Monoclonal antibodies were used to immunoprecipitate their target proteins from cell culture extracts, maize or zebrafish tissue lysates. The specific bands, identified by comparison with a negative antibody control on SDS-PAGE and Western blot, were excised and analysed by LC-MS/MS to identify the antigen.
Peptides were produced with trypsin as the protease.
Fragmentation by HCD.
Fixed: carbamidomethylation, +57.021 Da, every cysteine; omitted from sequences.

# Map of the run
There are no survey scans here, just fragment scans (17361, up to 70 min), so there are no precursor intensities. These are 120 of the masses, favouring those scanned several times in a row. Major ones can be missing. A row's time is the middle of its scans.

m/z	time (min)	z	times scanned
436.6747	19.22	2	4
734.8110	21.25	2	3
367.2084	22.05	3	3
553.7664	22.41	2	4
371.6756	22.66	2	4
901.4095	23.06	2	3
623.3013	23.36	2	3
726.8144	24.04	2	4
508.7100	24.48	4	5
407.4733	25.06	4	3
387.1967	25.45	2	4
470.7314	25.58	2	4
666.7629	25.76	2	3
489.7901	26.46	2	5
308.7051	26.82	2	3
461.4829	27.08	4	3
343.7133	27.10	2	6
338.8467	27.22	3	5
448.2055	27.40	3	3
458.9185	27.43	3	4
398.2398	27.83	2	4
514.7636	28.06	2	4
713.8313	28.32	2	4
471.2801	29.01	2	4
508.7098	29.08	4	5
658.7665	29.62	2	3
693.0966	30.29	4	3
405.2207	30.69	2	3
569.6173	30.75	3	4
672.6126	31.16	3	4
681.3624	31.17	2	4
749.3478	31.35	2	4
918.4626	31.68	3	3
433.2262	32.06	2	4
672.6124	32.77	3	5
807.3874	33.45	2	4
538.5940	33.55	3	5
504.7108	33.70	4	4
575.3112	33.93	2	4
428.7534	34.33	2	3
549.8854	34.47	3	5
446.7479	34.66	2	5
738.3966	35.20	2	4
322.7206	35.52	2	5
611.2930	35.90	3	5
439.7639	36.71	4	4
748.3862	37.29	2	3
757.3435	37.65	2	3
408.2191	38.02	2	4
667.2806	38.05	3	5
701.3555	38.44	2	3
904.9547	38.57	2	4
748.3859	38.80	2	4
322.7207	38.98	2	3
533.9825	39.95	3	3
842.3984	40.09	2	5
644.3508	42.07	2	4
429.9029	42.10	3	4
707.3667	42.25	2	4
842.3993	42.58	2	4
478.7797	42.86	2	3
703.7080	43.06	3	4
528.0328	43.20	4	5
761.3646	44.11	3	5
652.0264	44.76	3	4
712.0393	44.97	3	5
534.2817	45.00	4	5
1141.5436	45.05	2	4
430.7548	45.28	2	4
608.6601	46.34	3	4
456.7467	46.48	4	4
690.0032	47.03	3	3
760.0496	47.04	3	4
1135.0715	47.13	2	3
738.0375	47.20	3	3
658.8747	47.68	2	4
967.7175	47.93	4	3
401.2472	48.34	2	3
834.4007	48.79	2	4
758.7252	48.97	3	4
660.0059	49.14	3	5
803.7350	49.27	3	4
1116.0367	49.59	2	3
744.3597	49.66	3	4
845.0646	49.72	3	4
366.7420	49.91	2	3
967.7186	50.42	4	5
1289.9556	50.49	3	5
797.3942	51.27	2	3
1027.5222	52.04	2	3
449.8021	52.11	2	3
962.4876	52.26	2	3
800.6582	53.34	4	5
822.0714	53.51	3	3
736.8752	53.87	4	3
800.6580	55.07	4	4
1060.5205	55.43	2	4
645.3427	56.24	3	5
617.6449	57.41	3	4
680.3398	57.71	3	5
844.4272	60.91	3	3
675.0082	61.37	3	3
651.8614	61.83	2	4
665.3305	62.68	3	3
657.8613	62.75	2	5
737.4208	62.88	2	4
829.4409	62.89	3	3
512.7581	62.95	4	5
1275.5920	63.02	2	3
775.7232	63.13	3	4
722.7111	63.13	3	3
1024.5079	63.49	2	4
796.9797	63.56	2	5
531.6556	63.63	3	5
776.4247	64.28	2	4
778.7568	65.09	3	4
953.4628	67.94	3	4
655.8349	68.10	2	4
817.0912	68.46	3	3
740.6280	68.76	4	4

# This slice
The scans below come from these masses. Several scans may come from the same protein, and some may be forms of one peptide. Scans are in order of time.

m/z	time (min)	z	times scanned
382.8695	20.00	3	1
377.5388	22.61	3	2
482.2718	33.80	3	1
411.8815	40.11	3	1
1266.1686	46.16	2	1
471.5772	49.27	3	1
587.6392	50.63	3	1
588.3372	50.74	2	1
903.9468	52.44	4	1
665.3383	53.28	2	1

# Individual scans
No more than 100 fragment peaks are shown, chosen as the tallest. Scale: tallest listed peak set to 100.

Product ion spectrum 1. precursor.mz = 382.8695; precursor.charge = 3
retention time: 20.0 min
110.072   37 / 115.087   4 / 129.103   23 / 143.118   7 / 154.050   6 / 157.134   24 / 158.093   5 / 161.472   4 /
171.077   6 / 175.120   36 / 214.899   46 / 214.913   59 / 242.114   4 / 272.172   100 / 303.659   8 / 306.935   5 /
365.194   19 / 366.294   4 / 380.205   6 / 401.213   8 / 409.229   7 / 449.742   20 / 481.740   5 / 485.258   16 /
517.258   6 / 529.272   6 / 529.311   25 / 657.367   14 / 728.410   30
Assignment: LASM[Oxidation]AQKEPR
Reliability: 99%
Source protein: Threonine--tRNA ligase, mitochondrial (TARS2, Q9BW92, Homo sapiens)
Marked peaks: {"175.120": "y1+", "272.172": "y2+", "401.213": "y3+", "529.311": "y4+", "657.367": "y5+", "728.410": "y6+", "481.740": "y8++", "517.258": "y9++", "158.093": "y1-NH3+", "449.742": "y8-CH4SO++", "485.258": "y9-CH4SO++", "157.134": "a2+"}

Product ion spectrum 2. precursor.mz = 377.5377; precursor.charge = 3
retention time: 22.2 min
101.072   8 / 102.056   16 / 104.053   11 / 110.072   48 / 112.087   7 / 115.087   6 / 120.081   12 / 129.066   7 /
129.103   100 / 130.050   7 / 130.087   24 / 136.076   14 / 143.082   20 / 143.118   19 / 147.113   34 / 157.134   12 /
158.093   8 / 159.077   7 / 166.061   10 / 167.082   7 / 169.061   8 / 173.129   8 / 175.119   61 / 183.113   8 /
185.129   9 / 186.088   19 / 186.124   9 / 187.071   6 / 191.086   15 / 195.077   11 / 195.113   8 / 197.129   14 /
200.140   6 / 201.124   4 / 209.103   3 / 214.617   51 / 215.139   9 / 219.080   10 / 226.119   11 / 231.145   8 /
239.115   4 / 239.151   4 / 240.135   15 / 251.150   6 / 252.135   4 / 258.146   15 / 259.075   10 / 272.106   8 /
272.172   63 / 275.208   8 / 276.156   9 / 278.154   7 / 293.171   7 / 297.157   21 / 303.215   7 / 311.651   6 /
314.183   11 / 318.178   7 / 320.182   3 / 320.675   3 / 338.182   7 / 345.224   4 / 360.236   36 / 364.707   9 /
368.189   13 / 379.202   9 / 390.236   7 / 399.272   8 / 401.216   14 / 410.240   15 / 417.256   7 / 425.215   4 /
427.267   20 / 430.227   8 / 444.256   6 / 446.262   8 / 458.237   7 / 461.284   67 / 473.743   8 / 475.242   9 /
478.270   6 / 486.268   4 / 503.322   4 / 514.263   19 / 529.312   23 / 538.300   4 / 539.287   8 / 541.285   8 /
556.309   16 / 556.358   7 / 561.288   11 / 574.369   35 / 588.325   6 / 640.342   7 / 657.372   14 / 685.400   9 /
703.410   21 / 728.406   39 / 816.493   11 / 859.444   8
Relative to scan 1, this peptide measures about 16.00 Da lighter. The peaks in common include that scan's y1+, y2+, y3+, y4+, y5+ and y6+. Moved by the same mass, divided by the ion's charge: scan 1's y8++ to 473.743.
Assignment: LASMAQKEPR
Reliability: 99%
Source protein: Threonine--tRNA ligase, mitochondrial (TARS2, Q9BW92, Homo sapiens)
Marked peaks: {"175.119": "y1+", "272.172": "y2+", "401.216": "y3+", "529.312": "y4+", "657.372": "y5+", "728.406": "y6+", "364.707": "y6++", "473.743": "y8++", "185.129": "b2+", "859.444": "b8+", "430.227": "b8++", "158.093": "y1-NH3+", "640.342": "y5-NH3+", "320.182": "y5-H2O++", "320.675": "y5-NH3++", "157.134": "a2+", "101.072": "imm. Q", "102.056": "imm. E", "104.053": "imm. M", "112.087": "imm. R-NH3"}

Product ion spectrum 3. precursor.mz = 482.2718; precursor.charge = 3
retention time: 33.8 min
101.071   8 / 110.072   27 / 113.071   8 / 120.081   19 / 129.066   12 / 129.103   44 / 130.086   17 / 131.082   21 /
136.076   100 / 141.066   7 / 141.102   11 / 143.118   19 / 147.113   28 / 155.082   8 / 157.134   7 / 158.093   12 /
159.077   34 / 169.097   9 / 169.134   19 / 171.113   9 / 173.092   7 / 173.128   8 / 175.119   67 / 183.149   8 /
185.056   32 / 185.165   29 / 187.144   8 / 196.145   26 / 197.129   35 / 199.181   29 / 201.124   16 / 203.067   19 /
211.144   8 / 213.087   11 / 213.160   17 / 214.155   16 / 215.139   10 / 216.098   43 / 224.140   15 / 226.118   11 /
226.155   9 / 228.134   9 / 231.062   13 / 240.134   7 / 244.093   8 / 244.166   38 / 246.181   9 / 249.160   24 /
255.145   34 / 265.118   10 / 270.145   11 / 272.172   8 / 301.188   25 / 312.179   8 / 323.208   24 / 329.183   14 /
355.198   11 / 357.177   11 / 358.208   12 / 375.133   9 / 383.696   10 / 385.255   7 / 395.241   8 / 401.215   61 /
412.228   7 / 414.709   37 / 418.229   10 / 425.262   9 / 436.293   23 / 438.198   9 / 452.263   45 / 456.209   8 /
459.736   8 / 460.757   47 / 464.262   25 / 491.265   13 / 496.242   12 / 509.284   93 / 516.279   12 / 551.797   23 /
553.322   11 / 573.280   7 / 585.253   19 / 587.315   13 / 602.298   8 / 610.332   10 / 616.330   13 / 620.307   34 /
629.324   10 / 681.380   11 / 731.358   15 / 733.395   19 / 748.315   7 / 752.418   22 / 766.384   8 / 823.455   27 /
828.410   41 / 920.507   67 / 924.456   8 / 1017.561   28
Assignment: TGGIVPPAAQQLHR
Reliability: 99%
Source protein: tRNA N6-adenosine threonylcarbamoyltransferase, mitochondrial (OSGEPL1, Q9H4B0, Homo sapiens)
Marked peaks: {"175.119": "y1+", "312.179": "y2+", "425.262": "y3+", "553.322": "y4+", "681.380": "y5+", "752.418": "y6+", "823.455": "y7+", "412.228": "y7++", "920.507": "y8+", "460.757": "y8++", "1017.561": "y9+", "509.284": "y9++", "159.077": "b2+", "216.098": "b3+", "329.183": "b4+", "158.093": "y1-NH3+", "141.066": "b2-H2O+", "131.082": "a2+", "301.188": "a4+", "228.134": "int. GGI", "240.134": "int. PAA", "101.071": "imm. Q", "110.072": "imm. H"}

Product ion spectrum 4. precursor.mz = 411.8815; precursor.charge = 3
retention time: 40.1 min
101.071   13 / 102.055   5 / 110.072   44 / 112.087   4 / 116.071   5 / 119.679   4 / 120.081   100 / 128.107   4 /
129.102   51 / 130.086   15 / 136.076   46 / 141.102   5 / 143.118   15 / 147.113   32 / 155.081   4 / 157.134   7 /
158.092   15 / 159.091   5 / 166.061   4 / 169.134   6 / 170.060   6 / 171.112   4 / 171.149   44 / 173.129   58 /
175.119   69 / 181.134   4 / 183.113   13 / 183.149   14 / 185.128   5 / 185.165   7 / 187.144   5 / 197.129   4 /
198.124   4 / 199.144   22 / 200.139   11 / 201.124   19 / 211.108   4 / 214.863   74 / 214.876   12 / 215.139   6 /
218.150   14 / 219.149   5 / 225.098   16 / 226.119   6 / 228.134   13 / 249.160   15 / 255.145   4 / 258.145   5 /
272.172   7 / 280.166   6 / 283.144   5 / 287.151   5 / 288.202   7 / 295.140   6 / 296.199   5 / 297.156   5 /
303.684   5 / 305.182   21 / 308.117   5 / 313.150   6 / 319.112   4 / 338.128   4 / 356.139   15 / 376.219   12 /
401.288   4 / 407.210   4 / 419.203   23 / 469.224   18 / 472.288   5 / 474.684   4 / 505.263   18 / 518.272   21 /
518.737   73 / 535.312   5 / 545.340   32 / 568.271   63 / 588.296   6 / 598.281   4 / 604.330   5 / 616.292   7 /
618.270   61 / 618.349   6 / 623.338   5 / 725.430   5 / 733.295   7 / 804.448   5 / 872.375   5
Assignment: HSMLFIEASAK
Reliability: 99%
Source protein: Ras-related protein Rab-18 (RAB18, Q9NP72, Homo sapiens) (or a close relative)
Marked peaks: {"147.113": "y1+", "218.150": "y2+", "305.182": "y3+", "376.219": "y4+", "505.263": "y5+", "618.349": "y6+", "225.098": "b2+", "356.139": "b3+", "469.224": "b4+", "616.292": "b5+", "129.102": "y1-H2O+", "130.086": "y1-NH3+", "200.139": "y2-H2O+", "201.124": "y2-NH3+", "338.128": "b3-H2O+", "598.281": "b5-H2O+", "588.296": "a5+", "102.055": "imm. E", "110.072": "imm. H", "120.081": "imm. F"}

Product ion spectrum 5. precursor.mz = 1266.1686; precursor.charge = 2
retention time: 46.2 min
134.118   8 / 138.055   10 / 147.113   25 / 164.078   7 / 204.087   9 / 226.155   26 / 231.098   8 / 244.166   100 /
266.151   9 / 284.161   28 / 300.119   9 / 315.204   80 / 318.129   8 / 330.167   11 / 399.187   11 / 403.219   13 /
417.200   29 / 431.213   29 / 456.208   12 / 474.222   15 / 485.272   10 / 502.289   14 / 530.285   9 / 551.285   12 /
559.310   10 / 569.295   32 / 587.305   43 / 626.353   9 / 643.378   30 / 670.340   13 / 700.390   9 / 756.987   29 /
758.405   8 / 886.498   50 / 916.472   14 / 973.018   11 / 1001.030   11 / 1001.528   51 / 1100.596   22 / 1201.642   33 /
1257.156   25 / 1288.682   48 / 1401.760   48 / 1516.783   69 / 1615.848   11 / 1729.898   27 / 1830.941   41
Assignment: unassigned

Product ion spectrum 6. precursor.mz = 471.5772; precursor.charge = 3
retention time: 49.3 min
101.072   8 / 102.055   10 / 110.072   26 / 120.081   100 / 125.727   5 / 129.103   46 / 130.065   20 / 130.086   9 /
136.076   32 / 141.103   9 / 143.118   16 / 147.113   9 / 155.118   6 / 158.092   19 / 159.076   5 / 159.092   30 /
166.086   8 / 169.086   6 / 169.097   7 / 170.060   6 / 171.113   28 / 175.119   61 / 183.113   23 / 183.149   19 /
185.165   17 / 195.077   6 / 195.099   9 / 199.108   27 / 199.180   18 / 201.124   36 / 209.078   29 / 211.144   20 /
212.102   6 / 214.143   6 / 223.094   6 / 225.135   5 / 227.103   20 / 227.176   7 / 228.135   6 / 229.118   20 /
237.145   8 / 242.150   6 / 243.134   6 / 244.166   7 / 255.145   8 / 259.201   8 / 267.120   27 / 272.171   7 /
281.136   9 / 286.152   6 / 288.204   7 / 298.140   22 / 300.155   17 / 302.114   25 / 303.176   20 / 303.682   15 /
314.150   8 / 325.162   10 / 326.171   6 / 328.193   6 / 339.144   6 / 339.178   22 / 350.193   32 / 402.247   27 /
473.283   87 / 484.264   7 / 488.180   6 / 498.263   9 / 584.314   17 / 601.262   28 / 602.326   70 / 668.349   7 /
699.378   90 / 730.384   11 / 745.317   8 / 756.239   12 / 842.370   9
Assignment: LGEWDLPEAVQR
Reliability: 99%
Source protein: Threonine--tRNA ligase, mitochondrial (TARS2, Q9BW92, Homo sapiens)
Marked peaks: {"175.119": "y1+", "303.176": "y2+", "402.247": "y3+", "473.283": "y4+", "237.145": "y4++", "602.326": "y5+", "699.378": "y6+", "350.193": "y6++", "171.113": "b2+", "300.155": "b3+", "601.262": "b5+", "158.092": "y1-NH3+", "286.152": "y2-NH3+", "584.314": "y5-H2O+", "143.118": "a2+", "298.140": "int. PEA", "326.171": "int. DLP", "488.180": "int. GEWD", "101.072": "imm. Q", "102.055": "imm. E", "159.092": "imm. W"}

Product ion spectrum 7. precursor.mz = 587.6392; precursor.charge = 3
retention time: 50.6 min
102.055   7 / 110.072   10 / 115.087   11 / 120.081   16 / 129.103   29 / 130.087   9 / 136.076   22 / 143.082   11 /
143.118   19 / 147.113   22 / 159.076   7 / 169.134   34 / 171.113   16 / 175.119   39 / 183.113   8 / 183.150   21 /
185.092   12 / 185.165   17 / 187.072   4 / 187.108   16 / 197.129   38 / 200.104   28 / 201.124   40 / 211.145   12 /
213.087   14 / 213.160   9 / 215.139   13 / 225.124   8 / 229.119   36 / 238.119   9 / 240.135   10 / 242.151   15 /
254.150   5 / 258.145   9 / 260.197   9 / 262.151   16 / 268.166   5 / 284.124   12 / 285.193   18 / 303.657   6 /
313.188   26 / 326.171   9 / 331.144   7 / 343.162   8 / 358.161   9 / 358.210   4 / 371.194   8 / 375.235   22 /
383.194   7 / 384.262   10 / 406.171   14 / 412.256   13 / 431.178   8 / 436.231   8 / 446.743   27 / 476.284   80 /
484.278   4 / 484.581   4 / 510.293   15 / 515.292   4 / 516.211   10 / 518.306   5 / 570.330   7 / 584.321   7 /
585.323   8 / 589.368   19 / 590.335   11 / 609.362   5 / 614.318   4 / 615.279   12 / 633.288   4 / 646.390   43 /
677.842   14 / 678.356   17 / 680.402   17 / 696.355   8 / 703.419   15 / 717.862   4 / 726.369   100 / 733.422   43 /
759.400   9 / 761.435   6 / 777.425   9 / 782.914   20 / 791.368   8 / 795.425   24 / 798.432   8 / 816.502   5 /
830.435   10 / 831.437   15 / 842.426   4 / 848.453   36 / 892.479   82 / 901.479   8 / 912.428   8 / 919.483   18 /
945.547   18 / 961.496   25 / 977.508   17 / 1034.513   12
Assignment: AAGLVSDLDADSGLTLSR
Reliability: 99%
Source protein: Threonine--tRNA ligase, mitochondrial (TARS2, Q9BW92, Homo sapiens)
Marked peaks: {"175.119": "y1+", "262.151": "y2+", "375.235": "y3+", "476.284": "y4+", "589.368": "y5+", "646.390": "y6+", "733.422": "y7+", "848.453": "y8+", "919.483": "y9+", "1034.513": "y10+", "143.082": "b2+", "200.104": "b3+", "313.188": "b4+", "412.256": "b5+", "614.318": "b7+", "842.426": "b9+", "358.210": "y3-NH3+", "830.435": "y8-H2O+", "901.479": "y9-H2O+", "115.087": "a2+", "285.193": "a4+", "384.262": "a5+", "240.135": "int. SGL-H2O", "242.151": "int. AGL", "258.145": "int. SGL", "431.178": "int. SDLD"}
Probable co-eluting peptide: LGIPDAVSYIK, 2+, precursor 588.34. Ions: y1+ 147.113, b2+ 171.113, y2+ 260.197, y4+ 510.293, y5+ 609.362, y6+ 680.402, y7+ 795.425, y8+ 892.479

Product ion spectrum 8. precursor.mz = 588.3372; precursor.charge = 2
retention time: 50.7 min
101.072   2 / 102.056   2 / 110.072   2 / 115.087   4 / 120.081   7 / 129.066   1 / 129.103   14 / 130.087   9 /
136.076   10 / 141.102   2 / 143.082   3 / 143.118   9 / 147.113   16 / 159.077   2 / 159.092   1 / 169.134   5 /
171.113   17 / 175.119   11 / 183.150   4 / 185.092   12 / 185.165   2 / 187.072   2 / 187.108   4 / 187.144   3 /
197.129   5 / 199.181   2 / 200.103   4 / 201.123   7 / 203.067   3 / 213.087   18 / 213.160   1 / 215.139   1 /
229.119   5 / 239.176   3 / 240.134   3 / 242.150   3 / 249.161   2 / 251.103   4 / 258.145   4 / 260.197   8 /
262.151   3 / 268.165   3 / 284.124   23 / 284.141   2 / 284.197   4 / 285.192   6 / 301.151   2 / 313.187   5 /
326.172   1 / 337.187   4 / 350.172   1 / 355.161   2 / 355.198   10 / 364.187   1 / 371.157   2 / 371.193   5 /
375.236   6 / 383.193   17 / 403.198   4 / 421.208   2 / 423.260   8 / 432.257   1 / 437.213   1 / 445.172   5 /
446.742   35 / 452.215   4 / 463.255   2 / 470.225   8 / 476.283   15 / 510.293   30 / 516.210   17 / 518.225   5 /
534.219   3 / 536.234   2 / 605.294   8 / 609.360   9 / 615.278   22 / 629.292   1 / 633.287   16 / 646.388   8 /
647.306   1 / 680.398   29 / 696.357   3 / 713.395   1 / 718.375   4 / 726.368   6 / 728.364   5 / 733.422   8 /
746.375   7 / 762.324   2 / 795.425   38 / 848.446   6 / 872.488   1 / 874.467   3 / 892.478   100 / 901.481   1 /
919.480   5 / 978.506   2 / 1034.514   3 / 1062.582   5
Assignment: LGIPDAVSYIK
Reliability: 99%
Source protein: E3 UFM1-protein ligase 1 (UFL1, O94874, Homo sapiens)
Marked peaks: {"147.113": "y1+", "260.197": "y2+", "423.260": "y3+", "510.293": "y4+", "609.360": "y5+", "680.398": "y6+", "795.425": "y7+", "892.478": "y8+", "446.742": "y8++", "1062.582": "y10+", "171.113": "b2+", "284.197": "b3+", "129.103": "y1-H2O+", "130.087": "y1-NH3+", "874.467": "y8-H2O+", "143.118": "a2+", "159.077": "int. DA-CO", "185.092": "int. PD-CO", "187.072": "int. DA", "187.108": "int. VS", "213.087": "int. PD", "240.134": "int. AVS-H2O", "251.103": "int. SY", "258.145": "int. AVS", "268.165": "int. GIP", "284.124": "int. PDA", "326.172": "int. IPD", "350.172": "int. VSY", "364.187": "int. SYI", "383.193": "int. GIPD", "421.208": "int. AVSY", "463.255": "int. VSYI", "470.225": "int. PDAVS", "633.287": "int. PDAVSY", "136.076": "imm. Y"}
Probable co-eluting peptide: AAGLVSDLDADSGLTLSR, 3+, precursor 587.64. Ions: b2+ 143.082, y1+ 175.119, b3+ 200.103, y2+ 262.151, b4+ 313.187, y3+ 375.236, y4+ 476.283, y6+ 646.388, y7+ 733.422, y8+ 848.446, y9+ 919.480, y10+ 1034.514

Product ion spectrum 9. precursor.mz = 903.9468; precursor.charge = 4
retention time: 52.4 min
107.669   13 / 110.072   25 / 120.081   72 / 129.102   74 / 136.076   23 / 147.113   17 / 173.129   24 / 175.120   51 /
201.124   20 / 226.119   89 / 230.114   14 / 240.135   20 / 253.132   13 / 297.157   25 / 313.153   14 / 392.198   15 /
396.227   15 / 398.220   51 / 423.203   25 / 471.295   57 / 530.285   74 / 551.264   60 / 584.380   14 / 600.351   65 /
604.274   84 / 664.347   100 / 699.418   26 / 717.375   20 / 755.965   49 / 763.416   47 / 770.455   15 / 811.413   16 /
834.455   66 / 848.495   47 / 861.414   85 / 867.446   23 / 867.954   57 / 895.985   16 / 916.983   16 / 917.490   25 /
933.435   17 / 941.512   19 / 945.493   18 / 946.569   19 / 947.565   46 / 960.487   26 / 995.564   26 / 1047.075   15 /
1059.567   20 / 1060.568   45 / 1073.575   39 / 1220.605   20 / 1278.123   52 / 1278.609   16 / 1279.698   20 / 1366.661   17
Assignment: LFHTLTVEASTHPDALVGTGFEDDPQAVLQTM[Oxidation]R
Reliability: 90%
Source protein: Sulfhydryl oxidase 2 (QSOX2, Q6ZRP7, Homo sapiens)
Marked peaks: {"175.120": "y1+", "423.203": "y3+", "551.264": "y4+", "664.347": "y5+", "763.416": "y6+", "834.455": "y7+", "1059.567": "y9+", "530.285": "y9++", "398.220": "b3+", "941.512": "b8+", "867.446": "b16++", "916.983": "b17++", "945.493": "b18++", "600.351": "y5-CH4SO+", "699.418": "y6-CH4SO+", "770.455": "y7-CH4SO+", "995.564": "y9-CH4SO+", "297.157": "int. PQA", "396.227": "int. PQAV", "110.072": "imm. H", "120.081": "imm. F", "917.490": "b17++ 13C"}

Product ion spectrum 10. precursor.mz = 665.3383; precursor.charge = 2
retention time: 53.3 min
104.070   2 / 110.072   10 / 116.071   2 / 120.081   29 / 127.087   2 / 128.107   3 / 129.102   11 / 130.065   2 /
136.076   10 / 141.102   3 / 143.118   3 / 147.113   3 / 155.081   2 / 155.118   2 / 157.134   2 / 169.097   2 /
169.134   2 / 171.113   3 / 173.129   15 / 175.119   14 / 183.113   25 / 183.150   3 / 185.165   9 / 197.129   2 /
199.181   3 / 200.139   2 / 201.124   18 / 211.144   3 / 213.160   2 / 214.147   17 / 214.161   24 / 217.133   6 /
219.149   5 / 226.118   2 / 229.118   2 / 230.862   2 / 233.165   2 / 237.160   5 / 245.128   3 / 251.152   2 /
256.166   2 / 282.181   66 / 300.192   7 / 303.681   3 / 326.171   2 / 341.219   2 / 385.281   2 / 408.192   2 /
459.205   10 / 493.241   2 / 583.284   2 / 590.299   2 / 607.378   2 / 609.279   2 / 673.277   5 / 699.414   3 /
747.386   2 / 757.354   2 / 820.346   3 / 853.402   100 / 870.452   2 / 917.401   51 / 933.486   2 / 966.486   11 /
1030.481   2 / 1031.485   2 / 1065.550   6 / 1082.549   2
Assignment: VTVIPFYM[Oxidation]GMR
Reliability: 60%
Next best: VTVIPFYMGM[Oxidation]R, 35%
The fragments leave the site open.
Source protein: Polymerase delta-interacting protein 2 (POLDIP2, Q9Y2S7, Homo sapiens)
Marked peaks for the first candidate: {"175.119": "y1+", "673.277": "y5+", "820.346": "y6+", "917.401": "y7+", "459.205": "y7++", "1030.481": "y8+", "201.124": "b2+", "300.192": "b3+", "609.279": "y5-CH4SO+", "853.402": "y7-CH4SO+", "966.486": "y8-CH4SO+", "1065.550": "y9-CH4SO+", "183.113": "b2-H2O+", "282.181": "b3-H2O+", "173.129": "a2+", "183.150": "int. IP-CO", "185.165": "int. VI-CO", "211.144": "int. IP", "213.160": "int. VI", "217.133": "int. PF-CO", "245.128": "int. PF", "408.192": "int. PFY", "120.081": "imm. F", "136.076": "imm. Y", "1031.485": "y8+ 13C"}

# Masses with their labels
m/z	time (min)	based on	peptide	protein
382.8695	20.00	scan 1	LASM[Oxidation]AQKEPR	TARS2
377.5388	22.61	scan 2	LASMAQKEPR	TARS2
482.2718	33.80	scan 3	TGGIVPPAAQQLHR	OSGEPL1
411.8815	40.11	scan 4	HSMLFIEASAK	RAB18 (or a close relative)
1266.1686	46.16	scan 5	unassigned	-
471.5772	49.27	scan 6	LGEWDLPEAVQR	TARS2
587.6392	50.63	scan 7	AAGLVSDLDADSGLTLSR	TARS2
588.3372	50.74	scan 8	LGIPDAVSYIK	UFL1
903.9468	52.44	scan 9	LFHTLTVEASTHPDALVGTGFEDDPQAVLQTM[Oxidation]R	QSOX2
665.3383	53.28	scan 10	VTVIPFYM[Oxidation]GMR (site uncertain)	POLDIP2

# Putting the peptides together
- Scans 1, 2, 6 and 7: 3 peptides of Threonine--tRNA ligase, mitochondrial (TARS2, Q9BW92, Homo sapiens). These scans cover residues 50-59, 638-655 and 691-702 of its 718 residues.